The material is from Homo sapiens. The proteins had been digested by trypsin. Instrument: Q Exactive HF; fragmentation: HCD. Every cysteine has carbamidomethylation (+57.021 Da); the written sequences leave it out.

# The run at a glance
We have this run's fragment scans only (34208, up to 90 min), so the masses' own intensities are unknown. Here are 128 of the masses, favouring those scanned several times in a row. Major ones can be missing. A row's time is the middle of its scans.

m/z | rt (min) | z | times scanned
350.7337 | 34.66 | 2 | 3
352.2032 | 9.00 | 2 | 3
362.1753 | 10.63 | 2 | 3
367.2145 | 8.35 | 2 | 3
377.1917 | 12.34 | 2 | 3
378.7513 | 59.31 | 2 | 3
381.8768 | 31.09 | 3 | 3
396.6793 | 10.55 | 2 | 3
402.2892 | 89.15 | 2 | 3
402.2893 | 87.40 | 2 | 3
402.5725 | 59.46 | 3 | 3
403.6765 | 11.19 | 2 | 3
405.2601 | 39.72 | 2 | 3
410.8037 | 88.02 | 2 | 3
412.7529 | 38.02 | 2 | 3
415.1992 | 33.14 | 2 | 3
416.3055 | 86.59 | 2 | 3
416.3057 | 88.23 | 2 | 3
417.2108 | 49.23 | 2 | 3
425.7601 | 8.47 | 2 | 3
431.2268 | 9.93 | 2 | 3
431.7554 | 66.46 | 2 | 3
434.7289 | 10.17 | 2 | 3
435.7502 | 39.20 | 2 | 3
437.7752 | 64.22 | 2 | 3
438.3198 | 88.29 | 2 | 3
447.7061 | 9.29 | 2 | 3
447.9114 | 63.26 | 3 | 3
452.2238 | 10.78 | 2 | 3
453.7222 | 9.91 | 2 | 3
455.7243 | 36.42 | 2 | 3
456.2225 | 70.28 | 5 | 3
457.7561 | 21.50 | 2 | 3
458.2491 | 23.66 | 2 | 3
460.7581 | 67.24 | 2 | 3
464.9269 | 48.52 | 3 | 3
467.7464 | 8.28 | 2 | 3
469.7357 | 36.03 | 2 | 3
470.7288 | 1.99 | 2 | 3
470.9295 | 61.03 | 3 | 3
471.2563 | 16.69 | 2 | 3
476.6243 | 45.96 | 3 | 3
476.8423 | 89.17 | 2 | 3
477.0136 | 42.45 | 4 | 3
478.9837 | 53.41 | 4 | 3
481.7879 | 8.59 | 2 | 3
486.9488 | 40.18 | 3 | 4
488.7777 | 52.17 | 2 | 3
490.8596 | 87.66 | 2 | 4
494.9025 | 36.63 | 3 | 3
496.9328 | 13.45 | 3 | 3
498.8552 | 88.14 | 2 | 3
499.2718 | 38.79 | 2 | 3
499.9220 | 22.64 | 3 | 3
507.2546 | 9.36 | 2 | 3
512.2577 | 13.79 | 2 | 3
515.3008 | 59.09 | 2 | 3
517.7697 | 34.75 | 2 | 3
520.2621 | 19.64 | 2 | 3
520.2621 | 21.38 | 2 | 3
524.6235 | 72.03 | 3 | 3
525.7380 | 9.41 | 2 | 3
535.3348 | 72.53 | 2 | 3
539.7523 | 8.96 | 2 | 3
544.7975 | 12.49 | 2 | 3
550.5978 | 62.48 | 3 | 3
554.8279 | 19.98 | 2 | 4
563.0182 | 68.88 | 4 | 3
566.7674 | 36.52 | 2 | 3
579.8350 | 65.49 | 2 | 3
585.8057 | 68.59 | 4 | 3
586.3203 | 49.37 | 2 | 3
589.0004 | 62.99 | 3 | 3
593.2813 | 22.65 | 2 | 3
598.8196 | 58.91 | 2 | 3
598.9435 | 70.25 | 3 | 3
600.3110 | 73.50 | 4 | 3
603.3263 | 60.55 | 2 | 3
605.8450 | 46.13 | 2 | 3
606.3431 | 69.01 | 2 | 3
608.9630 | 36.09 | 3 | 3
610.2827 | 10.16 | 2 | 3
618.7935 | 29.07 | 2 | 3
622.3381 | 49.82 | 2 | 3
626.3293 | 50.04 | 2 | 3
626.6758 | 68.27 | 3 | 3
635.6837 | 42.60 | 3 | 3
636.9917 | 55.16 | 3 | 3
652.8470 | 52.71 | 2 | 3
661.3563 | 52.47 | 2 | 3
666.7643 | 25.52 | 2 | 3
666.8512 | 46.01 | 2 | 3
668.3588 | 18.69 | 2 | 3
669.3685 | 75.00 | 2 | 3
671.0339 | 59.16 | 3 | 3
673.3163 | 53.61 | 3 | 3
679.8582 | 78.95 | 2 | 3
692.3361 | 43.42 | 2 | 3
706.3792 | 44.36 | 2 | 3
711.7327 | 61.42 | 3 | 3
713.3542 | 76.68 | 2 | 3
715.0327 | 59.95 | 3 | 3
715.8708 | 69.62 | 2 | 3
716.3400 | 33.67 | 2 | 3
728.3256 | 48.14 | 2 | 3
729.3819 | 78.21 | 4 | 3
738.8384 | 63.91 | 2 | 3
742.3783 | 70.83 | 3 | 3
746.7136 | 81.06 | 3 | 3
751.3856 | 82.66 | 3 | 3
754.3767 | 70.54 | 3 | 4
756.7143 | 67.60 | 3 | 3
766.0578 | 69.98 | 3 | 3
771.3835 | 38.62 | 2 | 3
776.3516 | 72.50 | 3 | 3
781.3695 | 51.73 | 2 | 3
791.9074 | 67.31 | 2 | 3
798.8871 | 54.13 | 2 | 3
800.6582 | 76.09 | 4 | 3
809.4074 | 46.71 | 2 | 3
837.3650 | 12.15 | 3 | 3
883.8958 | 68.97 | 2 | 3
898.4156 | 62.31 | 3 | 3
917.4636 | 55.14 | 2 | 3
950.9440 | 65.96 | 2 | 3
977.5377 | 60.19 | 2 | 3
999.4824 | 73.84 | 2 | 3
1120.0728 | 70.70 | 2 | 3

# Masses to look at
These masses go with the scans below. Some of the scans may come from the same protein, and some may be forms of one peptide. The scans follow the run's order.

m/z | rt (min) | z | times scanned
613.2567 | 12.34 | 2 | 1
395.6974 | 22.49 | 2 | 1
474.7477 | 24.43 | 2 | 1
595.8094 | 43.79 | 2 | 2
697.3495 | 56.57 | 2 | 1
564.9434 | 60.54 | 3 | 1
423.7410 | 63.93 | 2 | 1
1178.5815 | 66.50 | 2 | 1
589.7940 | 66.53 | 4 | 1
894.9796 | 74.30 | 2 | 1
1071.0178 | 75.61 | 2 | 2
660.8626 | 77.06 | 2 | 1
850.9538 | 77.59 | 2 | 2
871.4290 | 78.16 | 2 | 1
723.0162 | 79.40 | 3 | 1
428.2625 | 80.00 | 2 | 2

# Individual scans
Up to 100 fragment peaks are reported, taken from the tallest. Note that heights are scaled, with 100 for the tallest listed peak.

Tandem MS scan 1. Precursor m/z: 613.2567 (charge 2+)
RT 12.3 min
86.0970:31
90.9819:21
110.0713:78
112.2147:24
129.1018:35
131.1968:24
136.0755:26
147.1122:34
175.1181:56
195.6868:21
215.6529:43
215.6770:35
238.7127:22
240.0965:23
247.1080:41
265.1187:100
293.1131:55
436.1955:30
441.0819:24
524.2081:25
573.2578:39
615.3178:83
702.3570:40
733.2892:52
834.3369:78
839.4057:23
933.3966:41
Annotation: 175.1181 -> y1, 436.1955 -> y3, 573.2578 -> y4, 733.2892 -> y5, 834.3369 -> y6, 933.3966 -> y7, 293.1131 -> b2, 265.1187 -> a2, 110.0713 -> imm(H), 136.0755 -> imm(Y)
Suggested sequence: EYVTCHTCR (confidence 99%)
From: Eukaryotic translation initiation factor 2 subunit 2 (EIF2S2, P20042)

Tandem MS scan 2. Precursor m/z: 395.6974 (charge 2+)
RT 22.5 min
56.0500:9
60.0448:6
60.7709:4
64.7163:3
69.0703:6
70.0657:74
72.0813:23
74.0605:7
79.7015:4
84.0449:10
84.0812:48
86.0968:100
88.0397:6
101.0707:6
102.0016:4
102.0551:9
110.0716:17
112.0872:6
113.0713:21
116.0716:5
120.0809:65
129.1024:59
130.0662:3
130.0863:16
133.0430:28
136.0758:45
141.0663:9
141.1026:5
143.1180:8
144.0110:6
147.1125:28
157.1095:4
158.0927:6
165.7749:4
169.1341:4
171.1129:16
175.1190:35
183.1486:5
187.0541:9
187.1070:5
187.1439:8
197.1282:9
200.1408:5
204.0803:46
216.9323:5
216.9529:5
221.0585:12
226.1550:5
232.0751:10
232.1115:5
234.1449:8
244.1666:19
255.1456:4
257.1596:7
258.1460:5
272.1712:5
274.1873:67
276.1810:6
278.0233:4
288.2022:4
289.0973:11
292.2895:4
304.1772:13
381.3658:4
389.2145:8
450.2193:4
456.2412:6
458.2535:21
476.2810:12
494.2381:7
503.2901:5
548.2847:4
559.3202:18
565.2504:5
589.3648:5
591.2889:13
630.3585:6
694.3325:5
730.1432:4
Annotation: 175.1190 -> y1, 274.1873 -> y2, 389.2145 -> y3, 559.3202 -> y5, 630.3585 -> y6, 232.0751 -> b2, 289.0973 -> b3, 157.1095 -> y1-H2O, 158.0927 -> y1-NH3, 257.1596 -> y2-NH3, 133.0430 -> a1, 204.0803 -> a2, 72.0813 -> imm(V), 86.0968 -> imm(L/I), 88.0397 -> imm(D), 112.0872 -> imm(R-NH3)
Suggested sequence: CAGIDVR (confidence 99%)
From: Methionine aminopeptidase 2 (METAP2, P50579)

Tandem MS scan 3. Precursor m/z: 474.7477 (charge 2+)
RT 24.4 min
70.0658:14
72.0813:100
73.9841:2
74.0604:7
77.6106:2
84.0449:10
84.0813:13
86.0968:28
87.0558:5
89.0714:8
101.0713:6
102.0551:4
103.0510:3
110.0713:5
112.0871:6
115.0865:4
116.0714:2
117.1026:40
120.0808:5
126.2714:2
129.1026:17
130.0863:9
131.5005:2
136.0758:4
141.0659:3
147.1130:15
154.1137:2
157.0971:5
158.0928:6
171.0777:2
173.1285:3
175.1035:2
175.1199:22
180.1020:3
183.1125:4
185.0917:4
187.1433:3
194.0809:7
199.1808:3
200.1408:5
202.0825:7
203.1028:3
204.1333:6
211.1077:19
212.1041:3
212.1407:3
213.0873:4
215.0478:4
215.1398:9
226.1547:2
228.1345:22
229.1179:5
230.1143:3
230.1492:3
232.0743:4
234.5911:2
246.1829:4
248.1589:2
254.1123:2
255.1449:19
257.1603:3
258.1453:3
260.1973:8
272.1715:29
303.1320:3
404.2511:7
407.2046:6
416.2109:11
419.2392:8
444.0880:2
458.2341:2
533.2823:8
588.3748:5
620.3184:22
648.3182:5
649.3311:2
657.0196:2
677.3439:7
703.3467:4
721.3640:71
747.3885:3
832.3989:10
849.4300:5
Annotation: 175.1199 -> y1, 272.1715 -> y2, 419.2392 -> y3, 533.2823 -> y4, 620.3184 -> y5, 721.3640 -> y6, 849.4300 -> y7, 228.1345 -> b2, 416.2109 -> b4, 158.0928 -> y1-NH3, 255.1449 -> y2-NH3, 703.3467 -> y6-H2O, 832.3989 -> y7-NH3, 211.1077 -> b2-NH3, 200.1408 -> a2, 202.0825 -> int(SN), 212.1041 -> int(QT-H2O), 230.1143 -> int(QT), 303.1320 -> int(TSN), 70.0658 -> imm(P), 72.0813 -> imm(V), 74.0604 -> imm(T), 84.0449 -> imm(Q-NH3), 87.0558 -> imm(N), 101.0713 -> imm(Q), 112.0871 -> imm(R-NH3), 120.0808 -> imm(F)
Suggested sequence: VQTSNFPR (confidence 99%)
From: Guanylate-binding protein 6 (GBP6, Q6ZN66)

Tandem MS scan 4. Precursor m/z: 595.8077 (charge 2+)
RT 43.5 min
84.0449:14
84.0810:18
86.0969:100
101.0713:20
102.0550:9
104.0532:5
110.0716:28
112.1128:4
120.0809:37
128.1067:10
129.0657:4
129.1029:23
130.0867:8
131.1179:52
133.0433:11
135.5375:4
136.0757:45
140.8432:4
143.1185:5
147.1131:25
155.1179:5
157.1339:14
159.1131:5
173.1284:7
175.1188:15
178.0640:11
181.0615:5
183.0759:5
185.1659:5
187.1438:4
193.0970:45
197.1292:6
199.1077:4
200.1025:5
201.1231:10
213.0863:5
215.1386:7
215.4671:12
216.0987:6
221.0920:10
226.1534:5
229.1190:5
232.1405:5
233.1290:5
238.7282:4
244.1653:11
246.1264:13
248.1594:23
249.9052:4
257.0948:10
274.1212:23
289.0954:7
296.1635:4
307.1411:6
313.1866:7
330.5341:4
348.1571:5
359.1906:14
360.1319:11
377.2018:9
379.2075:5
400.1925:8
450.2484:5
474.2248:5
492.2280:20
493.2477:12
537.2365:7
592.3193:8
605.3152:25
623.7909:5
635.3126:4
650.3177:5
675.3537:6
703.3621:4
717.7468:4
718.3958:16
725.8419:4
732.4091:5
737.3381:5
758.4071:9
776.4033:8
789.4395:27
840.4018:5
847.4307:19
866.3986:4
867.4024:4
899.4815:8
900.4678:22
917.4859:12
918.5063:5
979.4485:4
Annotation: 147.1131 -> y1, 248.1594 -> y2, 377.2018 -> y3, 492.2280 -> y4, 605.3152 -> y5, 718.3958 -> y6, 789.4395 -> y7, 917.4859 -> y8, 274.1212 -> b2, 129.1029 -> y1-H2O, 130.0867 -> y1-NH3, 359.1906 -> y3-H2O, 899.4815 -> y8-H2O, 900.4678 -> y8-NH3, 450.2484 -> y8-H2O++, 246.1264 -> a2, 313.1866 -> int(QAI), 360.1319 -> int(CQA), 84.0449 -> imm(E-H2O), 84.0810 -> imm(K-NH3), 86.0969 -> imm(L/I), 101.0713 -> imm(Q), 102.0550 -> imm(E), 133.0433 -> imm(C(cam))
Suggested sequence: LCQAILDETK (confidence 99%)
From: Annexin A1 (ANXA1, P04083)

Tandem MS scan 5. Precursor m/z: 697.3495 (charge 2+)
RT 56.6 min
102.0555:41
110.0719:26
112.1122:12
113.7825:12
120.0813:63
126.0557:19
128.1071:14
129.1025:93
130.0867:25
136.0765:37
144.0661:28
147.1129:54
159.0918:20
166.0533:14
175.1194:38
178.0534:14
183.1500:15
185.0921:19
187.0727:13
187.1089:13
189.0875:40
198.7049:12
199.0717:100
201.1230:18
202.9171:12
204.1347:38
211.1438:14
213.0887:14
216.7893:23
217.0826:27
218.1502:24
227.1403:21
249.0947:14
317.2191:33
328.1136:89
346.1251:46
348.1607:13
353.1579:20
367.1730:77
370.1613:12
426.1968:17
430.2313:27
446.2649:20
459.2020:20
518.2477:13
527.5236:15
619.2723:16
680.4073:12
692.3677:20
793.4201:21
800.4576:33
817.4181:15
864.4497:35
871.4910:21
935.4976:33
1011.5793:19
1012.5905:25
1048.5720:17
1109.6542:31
Annotation: 147.1129 -> y1, 204.1347 -> y2, 317.2191 -> y3, 446.2649 -> y4, 692.3677 -> y6, 793.4201 -> y7, 864.4497 -> y8, 935.4976 -> y9, 1048.5720 -> y10, 217.0826 -> b2, 346.1251 -> b3, 129.1025 -> y1-H2O, 130.0867 -> y1-NH3, 187.1089 -> y2-NH3, 800.4576 -> y8-CH4SO, 871.4910 -> y9-CH4SO, 199.0717 -> b2-H2O, 328.1136 -> b3-H2O, 189.0875 -> a2, 348.1607 -> int(TM[Oxidation]V), 102.0555 -> imm(E)
Suggested sequence: DTELAATM[Oxidation]VELGK (confidence 99%)
From: PDZ domain-containing protein GIPC1 (GIPC1, O14908)

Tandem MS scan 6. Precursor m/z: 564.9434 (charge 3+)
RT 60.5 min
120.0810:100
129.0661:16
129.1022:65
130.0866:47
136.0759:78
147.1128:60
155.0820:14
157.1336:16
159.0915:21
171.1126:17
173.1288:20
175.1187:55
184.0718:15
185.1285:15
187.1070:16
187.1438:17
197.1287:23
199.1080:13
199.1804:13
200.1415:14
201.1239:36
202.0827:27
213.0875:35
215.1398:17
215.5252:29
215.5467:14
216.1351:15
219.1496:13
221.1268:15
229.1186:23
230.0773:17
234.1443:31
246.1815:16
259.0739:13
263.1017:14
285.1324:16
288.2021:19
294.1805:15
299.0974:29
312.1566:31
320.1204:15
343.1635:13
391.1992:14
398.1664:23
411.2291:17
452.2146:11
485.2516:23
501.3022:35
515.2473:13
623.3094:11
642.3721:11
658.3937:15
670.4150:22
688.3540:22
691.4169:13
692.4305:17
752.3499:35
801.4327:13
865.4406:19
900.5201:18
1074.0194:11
Annotation: 147.1128 -> y1, 234.1443 -> y2, 623.3094 -> y5, 312.1566 -> y5++, 752.3499 -> y6, 865.4406 -> y7, 230.0773 -> b2, 515.2473 -> b5, 129.1022 -> y1-H2O, 130.0866 -> y1-NH3, 216.1351 -> y2-H2O, 688.3540 -> y6-CH4SO, 801.4327 -> y7-CH4SO, 299.0974 -> b3-H2O, 398.1664 -> b4-H2O, 202.0827 -> a2
Suggested sequence: NDSVVAGGGAIEM[Oxidation]ELSK (confidence 90%)
From: T-complex protein 1 subunit eta (CCT7, Q99832)

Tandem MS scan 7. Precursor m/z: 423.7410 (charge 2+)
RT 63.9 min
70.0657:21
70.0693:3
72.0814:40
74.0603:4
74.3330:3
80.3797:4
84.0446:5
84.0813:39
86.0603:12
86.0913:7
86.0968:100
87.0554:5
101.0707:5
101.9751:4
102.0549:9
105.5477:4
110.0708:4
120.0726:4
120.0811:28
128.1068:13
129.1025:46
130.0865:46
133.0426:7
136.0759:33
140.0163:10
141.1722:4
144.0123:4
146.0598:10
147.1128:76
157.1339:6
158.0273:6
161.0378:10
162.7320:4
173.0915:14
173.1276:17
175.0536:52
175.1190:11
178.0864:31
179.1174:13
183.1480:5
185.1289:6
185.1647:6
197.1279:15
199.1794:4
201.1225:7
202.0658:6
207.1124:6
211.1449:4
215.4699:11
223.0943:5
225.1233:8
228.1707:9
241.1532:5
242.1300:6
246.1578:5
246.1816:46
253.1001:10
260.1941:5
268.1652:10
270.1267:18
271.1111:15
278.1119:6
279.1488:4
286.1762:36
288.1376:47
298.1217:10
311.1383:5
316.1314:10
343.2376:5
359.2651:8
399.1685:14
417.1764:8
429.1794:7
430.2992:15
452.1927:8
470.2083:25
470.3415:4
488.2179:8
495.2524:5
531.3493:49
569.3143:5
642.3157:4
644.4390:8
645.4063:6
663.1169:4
Annotation: 147.1128 -> y1, 246.1816 -> y2, 359.2651 -> y3, 430.2992 -> y4, 531.3493 -> y5, 644.4390 -> y6, 316.1314 -> b2, 417.1764 -> b3, 488.2179 -> b4, 129.1025 -> y1-H2O, 130.0865 -> y1-NH3, 228.1707 -> y2-H2O, 298.1217 -> b2-H2O, 399.1685 -> b3-H2O, 470.2083 -> b4-H2O, 175.0536 -> a1, 288.1376 -> a2, 157.1339 -> int(AI-CO), 173.0915 -> int(TA), 185.1289 -> int(AI), 268.1652 -> int(LTA-H2O), 286.1762 -> int(LTA), 72.0814 -> imm(V), 74.0603 -> imm(T), 84.0813 -> imm(K-NH3), 86.0968 -> imm(L/I), 133.0426 -> imm(C(cam))
Suggested sequence: [Acetyl]-CLTAIVK (confidence 85%)
From: Annexin A1 (ANXA1, P04083)

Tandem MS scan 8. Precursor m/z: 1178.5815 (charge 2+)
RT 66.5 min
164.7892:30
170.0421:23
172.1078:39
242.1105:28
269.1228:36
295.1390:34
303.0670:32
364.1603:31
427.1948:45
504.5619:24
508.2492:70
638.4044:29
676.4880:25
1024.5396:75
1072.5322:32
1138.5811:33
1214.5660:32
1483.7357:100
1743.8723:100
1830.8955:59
Annotation: 638.4044 -> y6, 1024.5396 -> y10, 1138.5811 -> y11, 1483.7357 -> y14, 1743.8723 -> y16, 1830.8955 -> y17, 269.1228 -> b4, 427.1948 -> b6, 508.2492 -> b7-H2O, 242.1105 -> int(PGS)
Suggested sequence: GGPGSAVSPYPTFNPSSDVAALHK (confidence 90%)
From: Annexin A1 (ANXA1, P04083)

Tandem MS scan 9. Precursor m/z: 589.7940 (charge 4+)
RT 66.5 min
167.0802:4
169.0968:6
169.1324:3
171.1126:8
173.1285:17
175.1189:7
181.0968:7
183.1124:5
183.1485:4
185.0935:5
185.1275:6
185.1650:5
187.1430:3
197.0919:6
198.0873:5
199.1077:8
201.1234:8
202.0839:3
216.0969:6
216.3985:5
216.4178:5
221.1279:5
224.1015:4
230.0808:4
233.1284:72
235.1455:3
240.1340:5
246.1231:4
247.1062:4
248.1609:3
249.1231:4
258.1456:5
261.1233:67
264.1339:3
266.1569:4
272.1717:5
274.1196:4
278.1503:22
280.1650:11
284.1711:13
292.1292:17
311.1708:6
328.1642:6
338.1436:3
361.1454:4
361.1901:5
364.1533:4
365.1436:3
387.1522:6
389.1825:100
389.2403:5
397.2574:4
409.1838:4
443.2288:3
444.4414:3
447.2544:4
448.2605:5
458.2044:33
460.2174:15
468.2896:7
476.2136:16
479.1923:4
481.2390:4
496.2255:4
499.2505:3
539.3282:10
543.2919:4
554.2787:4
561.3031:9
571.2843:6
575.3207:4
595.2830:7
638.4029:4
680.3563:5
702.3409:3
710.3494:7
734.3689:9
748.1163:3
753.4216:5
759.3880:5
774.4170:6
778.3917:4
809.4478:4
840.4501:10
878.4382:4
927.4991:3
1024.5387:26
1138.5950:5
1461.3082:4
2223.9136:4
Same neutral mass as scan 8, at another charge and at about the same time. Recurring here: scan 8's y6, y10 and y11.
Annotation: 284.1711 -> y2, 397.2574 -> y3, 468.2896 -> y4, 539.3282 -> y5, 638.4029 -> y6, 753.4216 -> y7, 840.4501 -> y8, 927.4991 -> y9, 1024.5387 -> y10, 1138.5950 -> y11, 710.3494 -> b9, 338.1436 -> b5-H2O, 409.1838 -> b6-H2O, 595.2830 -> b8-H2O
Suggested sequence: GGPGSAVSPYPTFNPSSDVAALHK (confidence 90%)
From: Annexin A1 (ANXA1, P04083)

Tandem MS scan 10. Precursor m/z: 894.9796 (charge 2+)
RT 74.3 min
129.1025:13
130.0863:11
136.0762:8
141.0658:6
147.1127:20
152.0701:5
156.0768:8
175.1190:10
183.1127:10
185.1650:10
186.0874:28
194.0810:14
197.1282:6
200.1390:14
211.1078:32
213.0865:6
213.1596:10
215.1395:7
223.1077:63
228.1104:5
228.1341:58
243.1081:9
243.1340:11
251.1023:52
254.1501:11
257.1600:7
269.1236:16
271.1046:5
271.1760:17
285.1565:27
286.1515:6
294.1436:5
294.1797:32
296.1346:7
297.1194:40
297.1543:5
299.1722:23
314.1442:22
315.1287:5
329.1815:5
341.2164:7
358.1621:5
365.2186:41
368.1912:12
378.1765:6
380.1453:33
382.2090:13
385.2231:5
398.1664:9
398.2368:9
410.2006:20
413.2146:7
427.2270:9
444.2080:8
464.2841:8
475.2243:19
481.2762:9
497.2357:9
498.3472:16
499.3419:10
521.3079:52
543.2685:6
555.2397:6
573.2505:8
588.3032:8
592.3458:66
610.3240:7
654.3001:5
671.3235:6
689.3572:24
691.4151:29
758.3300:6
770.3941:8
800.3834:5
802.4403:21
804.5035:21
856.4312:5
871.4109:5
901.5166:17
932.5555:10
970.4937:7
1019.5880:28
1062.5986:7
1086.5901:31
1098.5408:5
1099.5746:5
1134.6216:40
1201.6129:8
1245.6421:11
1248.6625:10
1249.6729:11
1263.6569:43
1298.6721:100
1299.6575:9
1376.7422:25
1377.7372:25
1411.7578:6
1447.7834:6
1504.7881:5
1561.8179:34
Annotation: 147.1127 -> y1, 294.1797 -> y2, 365.2186 -> y3, 464.2841 -> y4, 521.3079 -> y5, 592.3458 -> y6, 691.4151 -> y7, 804.5035 -> y8, 932.5555 -> y9, 1019.5880 -> y10, 1134.6216 -> y11, 1263.6569 -> y12, 1376.7422 -> y13, 1447.7834 -> y14, 1504.7881 -> y15, 1561.8179 -> y16, 228.1341 -> b2, 285.1565 -> b3, 413.2146 -> b5, 1098.5408 -> b11, 129.1025 -> y1-H2O, 130.0863 -> y1-NH3, 1245.6421 -> y12-H2O, 211.1078 -> b2-NH3, 200.1390 -> a2, 257.1600 -> a3, 186.0874 -> int(GGA), 243.1081 -> int(QGG), 299.1722 -> int(GGAL), 314.1442 -> int(QGGA), 329.1815 -> int(SQL), 341.2164 -> int(QLV), 358.1621 -> int(LED), 444.2080 -> int(DSQL), 1377.7372 -> y13 isotope
Suggested sequence: VQGGALEDSQLVAGVAFK (confidence 99%)
From: T-complex protein 1 subunit eta (CCT7, Q99832)

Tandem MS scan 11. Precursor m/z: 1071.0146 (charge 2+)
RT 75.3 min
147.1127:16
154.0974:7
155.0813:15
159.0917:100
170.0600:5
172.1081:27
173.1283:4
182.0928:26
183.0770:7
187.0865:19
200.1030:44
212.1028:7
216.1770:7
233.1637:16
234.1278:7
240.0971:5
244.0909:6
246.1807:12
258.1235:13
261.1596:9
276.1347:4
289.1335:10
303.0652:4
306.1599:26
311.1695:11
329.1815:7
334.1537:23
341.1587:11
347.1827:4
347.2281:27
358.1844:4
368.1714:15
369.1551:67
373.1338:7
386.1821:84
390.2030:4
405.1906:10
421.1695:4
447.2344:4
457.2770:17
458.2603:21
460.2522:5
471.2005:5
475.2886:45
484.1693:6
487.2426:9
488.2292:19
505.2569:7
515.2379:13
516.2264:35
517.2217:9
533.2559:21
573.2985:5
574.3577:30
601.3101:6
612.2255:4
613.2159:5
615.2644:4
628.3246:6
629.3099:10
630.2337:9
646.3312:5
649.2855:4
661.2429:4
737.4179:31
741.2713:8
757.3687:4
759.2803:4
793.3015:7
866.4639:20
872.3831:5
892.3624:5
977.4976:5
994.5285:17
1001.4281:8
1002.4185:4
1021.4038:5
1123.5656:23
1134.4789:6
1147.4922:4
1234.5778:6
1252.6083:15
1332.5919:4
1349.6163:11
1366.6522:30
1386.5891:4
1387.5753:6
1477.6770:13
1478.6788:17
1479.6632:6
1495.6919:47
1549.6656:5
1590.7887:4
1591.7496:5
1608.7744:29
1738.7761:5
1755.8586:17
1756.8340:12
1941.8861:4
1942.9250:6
Annotation: 147.1127 -> y1, 246.1807 -> y2, 347.2281 -> y3, 475.2886 -> y4, 574.3577 -> y5, 737.4179 -> y6, 866.4639 -> y7, 994.5285 -> y8, 1123.5656 -> y9, 1252.6083 -> y10, 1366.6522 -> y11, 1495.6919 -> y12, 1608.7744 -> y13, 1755.8586 -> y14, 200.1030 -> b2, 386.1821 -> b3, 533.2559 -> b4, 646.3312 -> b5, 1147.4922 -> b9, 457.2770 -> y4-H2O, 458.2603 -> y4-NH3, 977.4976 -> y8-NH3, 1234.5778 -> y10-H2O, 1349.6163 -> y11-NH3, 1477.6770 -> y12-H2O, 1478.6788 -> y12-NH3, 1591.7496 -> y13-NH3, 182.0928 -> b2-H2O, 183.0770 -> b2-NH3, 368.1714 -> b3-H2O, 369.1551 -> b3-NH3, 515.2379 -> b4-H2O, 516.2264 -> b4-NH3, 628.3246 -> b5-H2O, 629.3099 -> b5-NH3, 757.3687 -> b6-H2O, 872.3831 -> b7-NH3, 1001.4281 -> b8-NH3, 1386.5891 -> b11-H2O, 1387.5753 -> b11-NH3, 1549.6656 -> b12-H2O, 172.1081 -> a2, 358.1844 -> a3, 505.2569 -> a4, 233.1637 -> int(FI-CO), 244.0909 -> int(EN), 258.1235 -> int(AW), 261.1596 -> int(FI), 306.1599 -> int(WF-CO), 311.1695 -> int(VQT-H2O), 329.1815 -> int(VQT), 334.1537 -> int(WF), 373.1338 -> int(ENE), 390.2030 -> int(FIE), 405.1906 -> int(AWF), 421.1695 -> int(QEY), 159.0917 -> imm(W)
Suggested sequence: QAWFIENEEQEYVQTVK (confidence 99%)
From: Annexin A1 (ANXA1, P04083)

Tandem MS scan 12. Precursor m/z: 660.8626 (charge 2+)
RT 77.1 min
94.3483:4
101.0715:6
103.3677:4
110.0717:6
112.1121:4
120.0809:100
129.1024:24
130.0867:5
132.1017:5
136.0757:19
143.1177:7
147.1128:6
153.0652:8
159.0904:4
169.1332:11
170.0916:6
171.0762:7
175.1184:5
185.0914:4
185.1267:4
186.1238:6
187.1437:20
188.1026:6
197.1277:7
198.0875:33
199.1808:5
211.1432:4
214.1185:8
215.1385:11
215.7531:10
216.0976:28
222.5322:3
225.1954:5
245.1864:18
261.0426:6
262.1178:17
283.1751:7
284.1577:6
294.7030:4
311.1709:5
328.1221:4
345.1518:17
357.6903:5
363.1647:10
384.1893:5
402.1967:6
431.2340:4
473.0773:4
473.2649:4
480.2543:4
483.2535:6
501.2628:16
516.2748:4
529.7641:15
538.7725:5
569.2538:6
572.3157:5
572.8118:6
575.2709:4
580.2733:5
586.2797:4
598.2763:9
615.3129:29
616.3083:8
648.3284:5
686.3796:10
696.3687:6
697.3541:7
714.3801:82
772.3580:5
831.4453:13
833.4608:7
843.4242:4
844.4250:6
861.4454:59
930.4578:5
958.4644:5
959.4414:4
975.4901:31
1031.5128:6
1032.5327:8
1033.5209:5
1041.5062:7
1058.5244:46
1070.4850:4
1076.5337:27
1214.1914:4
Annotation: 132.1017 -> y1, 245.1864 -> y2, 186.1238 -> b2, 402.1967 -> b4, 501.2628 -> b5, 615.3129 -> b6, 714.3801 -> b7, 357.6903 -> b7++, 861.4454 -> b8, 431.2340 -> b8++, 975.4901 -> b9, 1076.5337 -> b10, 538.7725 -> b10++, 384.1893 -> b4-H2O, 483.2535 -> b5-H2O, 598.2763 -> b6-NH3, 696.3687 -> b7-H2O, 697.3541 -> b7-NH3, 843.4242 -> b8-H2O, 844.4250 -> b8-NH3, 958.4644 -> b9-NH3, 1058.5244 -> b10-H2O, 529.7641 -> b10-H2O++, 686.3796 -> a7, 187.1437 -> int(TI-CO), 188.1026 -> int(NT-CO), 197.1277 -> int(TI-H2O), 198.0875 -> int(NT-H2O), 214.1185 -> int(VN), 215.1385 -> int(TI), 216.0976 -> int(NT), 262.1178 -> int(FN), 363.1647 -> int(FNT), 120.0809 -> imm(F)
Suggested sequence: KGTDVNVFNTIL (confidence 99%)
From: Annexin A1 (ANXA1, P04083)

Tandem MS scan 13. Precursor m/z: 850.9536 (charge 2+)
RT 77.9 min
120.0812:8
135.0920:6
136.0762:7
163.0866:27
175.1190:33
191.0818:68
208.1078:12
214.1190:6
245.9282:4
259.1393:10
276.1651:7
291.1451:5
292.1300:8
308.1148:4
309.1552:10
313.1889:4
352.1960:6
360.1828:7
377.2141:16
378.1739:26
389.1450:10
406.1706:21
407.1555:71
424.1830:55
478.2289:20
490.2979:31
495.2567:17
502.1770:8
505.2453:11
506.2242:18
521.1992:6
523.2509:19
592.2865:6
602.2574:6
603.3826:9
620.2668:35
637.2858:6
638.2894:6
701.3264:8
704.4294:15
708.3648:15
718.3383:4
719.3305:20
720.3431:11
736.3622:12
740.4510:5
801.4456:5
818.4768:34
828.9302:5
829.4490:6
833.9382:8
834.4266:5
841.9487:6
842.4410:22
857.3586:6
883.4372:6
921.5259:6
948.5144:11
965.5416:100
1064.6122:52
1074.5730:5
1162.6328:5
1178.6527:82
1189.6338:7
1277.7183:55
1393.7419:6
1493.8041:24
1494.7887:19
Annotation: none
Suggested sequence: no peptide assigned

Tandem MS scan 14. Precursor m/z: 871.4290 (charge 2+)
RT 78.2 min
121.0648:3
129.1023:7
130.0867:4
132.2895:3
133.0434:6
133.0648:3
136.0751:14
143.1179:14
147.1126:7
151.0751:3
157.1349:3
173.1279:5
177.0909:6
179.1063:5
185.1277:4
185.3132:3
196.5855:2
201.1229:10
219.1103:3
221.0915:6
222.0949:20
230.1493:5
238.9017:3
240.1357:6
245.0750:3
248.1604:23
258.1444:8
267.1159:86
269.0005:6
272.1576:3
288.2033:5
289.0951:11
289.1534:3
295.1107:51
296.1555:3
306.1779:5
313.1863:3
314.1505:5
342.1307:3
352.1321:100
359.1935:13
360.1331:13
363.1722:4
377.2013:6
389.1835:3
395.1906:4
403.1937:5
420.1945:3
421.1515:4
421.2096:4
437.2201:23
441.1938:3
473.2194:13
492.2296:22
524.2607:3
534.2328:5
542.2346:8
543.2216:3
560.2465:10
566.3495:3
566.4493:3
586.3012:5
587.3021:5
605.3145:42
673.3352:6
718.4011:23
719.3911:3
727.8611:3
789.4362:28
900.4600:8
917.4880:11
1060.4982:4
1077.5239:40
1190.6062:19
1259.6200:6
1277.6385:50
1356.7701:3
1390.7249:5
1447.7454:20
Compared with scan 4, this peptide measures about 551.24 Da heavier. Recurring here: scan 4's y1, y2, y3, y4, y5, y6, y7 and y8.
Annotation: 147.1126 -> y1, 248.1604 -> y2, 377.2013 -> y3, 492.2296 -> y4, 605.3145 -> y5, 718.4011 -> y6, 789.4362 -> y7, 917.4880 -> y8, 1077.5239 -> y9, 1190.6062 -> y10, 1277.6385 -> y11, 1390.7249 -> y12, 1447.7454 -> y13, 295.1107 -> b2, 352.1321 -> b3, 129.1023 -> y1-H2O, 130.0867 -> y1-NH3, 230.1493 -> y2-H2O, 359.1935 -> y3-H2O, 587.3021 -> y5-H2O, 900.4600 -> y8-NH3, 1060.4982 -> y9-NH3, 1259.6200 -> y11-H2O, 534.2328 -> b5-H2O, 267.1159 -> a2, 157.1349 -> int(AI-CO), 173.1279 -> int(IS-CO), 185.1277 -> int(AI), 201.1229 -> int(IS), 221.0915 -> int(YG), 240.1357 -> int(GIS-H2O), 245.0750 -> int(DE), 258.1444 -> int(GIS), 289.0951 -> int(CQ), 313.1863 -> int(QAI), 360.1331 -> int(CQA), 421.2096 -> int(YGIS), 473.2194 -> int(LCQA), 133.0434 -> imm(C(cam)), 136.0751 -> imm(Y)
Suggested sequence: MYGISLCQAILDETK (confidence 99%)
From: Annexin A1 (ANXA1, P04083)

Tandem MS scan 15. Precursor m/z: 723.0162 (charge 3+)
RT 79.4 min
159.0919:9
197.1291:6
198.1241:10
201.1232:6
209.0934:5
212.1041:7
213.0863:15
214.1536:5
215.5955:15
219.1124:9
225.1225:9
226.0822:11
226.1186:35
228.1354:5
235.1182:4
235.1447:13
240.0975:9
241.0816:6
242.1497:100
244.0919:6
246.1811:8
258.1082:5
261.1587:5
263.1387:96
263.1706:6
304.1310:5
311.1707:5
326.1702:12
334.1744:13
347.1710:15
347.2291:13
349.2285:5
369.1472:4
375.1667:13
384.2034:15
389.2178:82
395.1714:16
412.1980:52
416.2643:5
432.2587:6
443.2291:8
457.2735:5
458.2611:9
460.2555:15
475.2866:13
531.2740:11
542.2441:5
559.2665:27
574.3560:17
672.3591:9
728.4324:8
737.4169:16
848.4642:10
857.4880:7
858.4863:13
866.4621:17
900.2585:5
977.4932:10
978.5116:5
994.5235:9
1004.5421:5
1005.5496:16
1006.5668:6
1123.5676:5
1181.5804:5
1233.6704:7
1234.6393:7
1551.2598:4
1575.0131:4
Relative to scan 11, this peptide measures about 26.01 Da heavier. Shared peaks include that scan's y2, y3, y4, y5, y6, y7, y8 and y9. Moved by the same mass: scan 11's b2 to 226.1186, b3 to 412.1980, b4 to 559.2665.
Annotation: 246.1811 -> y2, 347.2291 -> y3, 475.2866 -> y4, 574.3560 -> y5, 737.4169 -> y6, 866.4621 -> y7, 994.5235 -> y8, 1123.5676 -> y9, 226.1186 -> b2, 412.1980 -> b3, 559.2665 -> b4, 457.2735 -> y4-H2O, 458.2611 -> y4-NH3, 977.4932 -> y8-NH3, 209.0934 -> b2-NH3, 395.1714 -> b3-NH3, 542.2441 -> b4-NH3, 198.1241 -> a2, 384.2034 -> a3, 531.2740 -> a4, 159.0919 -> imm(W)
Suggested sequence: [Delta:H(2)C(2)]-QAWFIENEEQEYVQTVK (confidence 90%)
From: Annexin A1 (ANXA1, P04083)

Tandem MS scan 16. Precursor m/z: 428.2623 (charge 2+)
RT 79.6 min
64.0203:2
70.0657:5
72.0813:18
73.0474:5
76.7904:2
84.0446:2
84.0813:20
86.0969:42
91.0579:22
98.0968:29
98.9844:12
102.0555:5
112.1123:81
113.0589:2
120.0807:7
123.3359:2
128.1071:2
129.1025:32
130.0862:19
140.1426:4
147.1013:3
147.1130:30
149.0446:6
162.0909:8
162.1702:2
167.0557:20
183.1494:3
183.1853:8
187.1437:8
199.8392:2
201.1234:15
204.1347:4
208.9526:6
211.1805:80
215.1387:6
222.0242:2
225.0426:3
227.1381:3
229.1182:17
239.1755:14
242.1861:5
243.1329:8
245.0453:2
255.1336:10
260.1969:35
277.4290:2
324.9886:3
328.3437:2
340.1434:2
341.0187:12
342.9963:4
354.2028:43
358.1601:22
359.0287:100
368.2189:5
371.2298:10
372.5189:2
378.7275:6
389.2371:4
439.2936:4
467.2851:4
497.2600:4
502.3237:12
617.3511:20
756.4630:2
Annotation: none
Suggested sequence: unassigned

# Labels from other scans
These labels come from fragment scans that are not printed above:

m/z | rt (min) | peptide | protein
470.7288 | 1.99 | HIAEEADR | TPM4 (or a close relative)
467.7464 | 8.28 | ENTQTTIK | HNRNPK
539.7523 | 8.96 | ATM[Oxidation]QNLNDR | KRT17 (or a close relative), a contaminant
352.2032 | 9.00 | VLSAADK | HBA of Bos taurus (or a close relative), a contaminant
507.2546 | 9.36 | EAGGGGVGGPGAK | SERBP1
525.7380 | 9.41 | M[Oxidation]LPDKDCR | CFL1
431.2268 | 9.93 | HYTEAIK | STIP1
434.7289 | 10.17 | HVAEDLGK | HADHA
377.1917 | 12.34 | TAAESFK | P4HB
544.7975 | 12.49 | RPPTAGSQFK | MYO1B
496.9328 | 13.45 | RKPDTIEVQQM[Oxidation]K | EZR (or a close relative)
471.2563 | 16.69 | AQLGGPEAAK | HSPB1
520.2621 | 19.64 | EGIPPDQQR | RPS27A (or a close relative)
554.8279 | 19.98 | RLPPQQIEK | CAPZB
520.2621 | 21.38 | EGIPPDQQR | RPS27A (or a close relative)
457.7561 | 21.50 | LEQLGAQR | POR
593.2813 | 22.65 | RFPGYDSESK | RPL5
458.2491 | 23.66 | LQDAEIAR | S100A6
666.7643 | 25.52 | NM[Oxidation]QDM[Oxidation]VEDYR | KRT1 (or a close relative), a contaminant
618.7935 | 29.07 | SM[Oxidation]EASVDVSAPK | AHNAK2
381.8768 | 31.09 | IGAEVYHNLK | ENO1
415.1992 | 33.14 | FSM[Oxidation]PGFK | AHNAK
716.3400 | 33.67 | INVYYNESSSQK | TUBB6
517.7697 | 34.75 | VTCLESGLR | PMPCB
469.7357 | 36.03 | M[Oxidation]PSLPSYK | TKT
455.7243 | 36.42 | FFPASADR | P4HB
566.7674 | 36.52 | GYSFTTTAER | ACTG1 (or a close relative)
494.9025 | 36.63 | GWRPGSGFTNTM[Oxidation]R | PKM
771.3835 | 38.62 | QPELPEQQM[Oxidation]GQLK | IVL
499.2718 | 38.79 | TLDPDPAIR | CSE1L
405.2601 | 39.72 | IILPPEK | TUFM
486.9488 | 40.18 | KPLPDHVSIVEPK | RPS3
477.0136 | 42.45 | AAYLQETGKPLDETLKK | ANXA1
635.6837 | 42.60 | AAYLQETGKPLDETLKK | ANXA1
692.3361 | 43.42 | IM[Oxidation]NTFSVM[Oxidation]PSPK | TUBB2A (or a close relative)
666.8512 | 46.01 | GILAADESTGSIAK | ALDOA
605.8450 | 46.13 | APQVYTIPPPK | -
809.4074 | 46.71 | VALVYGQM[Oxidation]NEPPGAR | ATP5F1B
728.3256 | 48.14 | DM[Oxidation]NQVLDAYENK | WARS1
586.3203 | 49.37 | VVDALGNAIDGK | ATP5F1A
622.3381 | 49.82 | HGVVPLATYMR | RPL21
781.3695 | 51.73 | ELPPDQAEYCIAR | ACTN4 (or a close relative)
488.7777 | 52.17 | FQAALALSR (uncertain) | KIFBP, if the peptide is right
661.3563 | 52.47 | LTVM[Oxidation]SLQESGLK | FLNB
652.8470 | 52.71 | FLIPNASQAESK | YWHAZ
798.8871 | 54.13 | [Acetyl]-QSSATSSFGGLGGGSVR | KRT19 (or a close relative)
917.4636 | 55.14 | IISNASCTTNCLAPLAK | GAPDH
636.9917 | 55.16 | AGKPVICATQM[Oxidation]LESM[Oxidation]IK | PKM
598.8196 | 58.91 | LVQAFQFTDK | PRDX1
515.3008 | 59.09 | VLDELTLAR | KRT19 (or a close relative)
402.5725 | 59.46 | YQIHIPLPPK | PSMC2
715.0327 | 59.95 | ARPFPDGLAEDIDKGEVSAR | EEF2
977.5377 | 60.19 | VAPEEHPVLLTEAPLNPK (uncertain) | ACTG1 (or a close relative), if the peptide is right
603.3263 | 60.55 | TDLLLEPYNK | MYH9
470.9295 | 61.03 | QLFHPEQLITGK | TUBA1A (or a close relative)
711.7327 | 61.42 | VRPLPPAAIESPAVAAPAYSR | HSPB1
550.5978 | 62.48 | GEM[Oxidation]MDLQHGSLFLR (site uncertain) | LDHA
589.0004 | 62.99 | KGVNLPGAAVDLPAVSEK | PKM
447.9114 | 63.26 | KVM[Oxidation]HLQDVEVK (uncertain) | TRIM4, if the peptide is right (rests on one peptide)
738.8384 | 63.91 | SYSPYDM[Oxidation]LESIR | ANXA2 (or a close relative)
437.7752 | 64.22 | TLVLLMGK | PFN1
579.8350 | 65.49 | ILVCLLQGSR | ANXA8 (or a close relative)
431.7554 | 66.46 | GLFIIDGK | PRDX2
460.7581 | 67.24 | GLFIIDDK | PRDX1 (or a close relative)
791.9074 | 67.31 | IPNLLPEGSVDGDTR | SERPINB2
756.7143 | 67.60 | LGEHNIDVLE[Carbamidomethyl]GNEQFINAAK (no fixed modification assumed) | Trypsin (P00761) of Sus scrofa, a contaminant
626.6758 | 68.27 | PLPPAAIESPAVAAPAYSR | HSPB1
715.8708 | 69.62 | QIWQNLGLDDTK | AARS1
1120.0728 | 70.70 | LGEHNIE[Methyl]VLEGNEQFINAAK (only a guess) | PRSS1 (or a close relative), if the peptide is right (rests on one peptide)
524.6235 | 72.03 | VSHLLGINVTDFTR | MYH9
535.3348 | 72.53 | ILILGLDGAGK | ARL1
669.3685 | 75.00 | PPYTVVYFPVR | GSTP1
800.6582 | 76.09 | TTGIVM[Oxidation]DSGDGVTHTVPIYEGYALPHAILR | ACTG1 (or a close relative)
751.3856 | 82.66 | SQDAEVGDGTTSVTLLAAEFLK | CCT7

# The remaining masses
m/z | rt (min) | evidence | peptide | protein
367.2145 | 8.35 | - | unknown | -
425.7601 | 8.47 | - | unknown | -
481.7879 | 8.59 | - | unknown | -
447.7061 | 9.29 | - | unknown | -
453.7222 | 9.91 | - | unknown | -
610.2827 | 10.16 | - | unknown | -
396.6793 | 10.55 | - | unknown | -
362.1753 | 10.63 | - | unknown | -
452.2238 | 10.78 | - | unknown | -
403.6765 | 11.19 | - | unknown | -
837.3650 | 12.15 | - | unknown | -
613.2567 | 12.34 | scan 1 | EYVTCHTCR | EIF2S2
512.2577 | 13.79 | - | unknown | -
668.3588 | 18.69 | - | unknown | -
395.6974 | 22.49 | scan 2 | CAGIDVR | METAP2
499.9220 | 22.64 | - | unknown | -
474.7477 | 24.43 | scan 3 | VQTSNFPR | GBP6
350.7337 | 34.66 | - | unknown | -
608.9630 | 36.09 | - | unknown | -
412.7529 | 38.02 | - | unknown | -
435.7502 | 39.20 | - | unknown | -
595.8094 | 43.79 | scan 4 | LCQAILDETK | ANXA1
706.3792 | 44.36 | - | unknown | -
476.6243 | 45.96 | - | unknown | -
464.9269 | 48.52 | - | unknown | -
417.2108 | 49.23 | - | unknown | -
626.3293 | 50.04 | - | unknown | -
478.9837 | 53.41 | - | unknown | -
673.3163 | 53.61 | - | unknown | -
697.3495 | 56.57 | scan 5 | DTELAATM[Oxidation]VELGK | GIPC1
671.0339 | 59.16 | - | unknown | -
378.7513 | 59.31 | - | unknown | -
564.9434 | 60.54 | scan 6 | NDSVVAGGGAIEM[Oxidation]ELSK | CCT7
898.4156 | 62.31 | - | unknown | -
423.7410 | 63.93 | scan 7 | [Acetyl]-CLTAIVK | ANXA1
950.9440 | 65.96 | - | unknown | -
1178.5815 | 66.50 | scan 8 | GGPGSAVSPYPTFNPSSDVAALHK | ANXA1
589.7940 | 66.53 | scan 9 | GGPGSAVSPYPTFNPSSDVAALHK | ANXA1
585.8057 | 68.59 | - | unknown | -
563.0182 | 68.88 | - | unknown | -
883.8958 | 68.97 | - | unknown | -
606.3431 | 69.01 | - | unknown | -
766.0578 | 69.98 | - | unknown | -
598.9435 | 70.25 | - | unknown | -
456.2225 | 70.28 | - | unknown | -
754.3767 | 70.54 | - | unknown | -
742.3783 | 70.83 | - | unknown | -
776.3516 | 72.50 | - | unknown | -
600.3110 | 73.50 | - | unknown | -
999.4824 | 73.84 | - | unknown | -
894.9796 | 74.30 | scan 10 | VQGGALEDSQLVAGVAFK | CCT7
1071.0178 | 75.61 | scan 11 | QAWFIENEEQEYVQTVK | ANXA1
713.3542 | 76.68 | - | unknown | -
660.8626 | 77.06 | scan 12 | KGTDVNVFNTIL | ANXA1
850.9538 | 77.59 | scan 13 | unknown | -
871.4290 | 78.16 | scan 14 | MYGISLCQAILDETK | ANXA1
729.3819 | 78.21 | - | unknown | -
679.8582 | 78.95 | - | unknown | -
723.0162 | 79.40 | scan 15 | [Delta:H(2)C(2)]-QAWFIENEEQEYVQTVK | ANXA1
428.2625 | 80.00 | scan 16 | unknown | -
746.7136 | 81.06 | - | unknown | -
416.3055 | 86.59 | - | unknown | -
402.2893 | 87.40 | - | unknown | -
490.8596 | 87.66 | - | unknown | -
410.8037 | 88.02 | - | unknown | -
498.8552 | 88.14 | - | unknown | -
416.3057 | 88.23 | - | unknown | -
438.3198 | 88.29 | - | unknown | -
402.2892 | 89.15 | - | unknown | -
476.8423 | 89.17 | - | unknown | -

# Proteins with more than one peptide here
- Scans 4, 7, 8, 9, 11, 12, 14 and 15: 6 peptides of Annexin A1 (ANXA1, P04083). These scans cover residues 10-26, 30-53, 214-225, 263-269 and 318-332 of its 346 residues.
- Scans 6 and 10: 2 peptides of T-complex protein 1 subunit eta (CCT7, Q99832). These scans cover residues 200-217 and 402-418 of its 543 residues.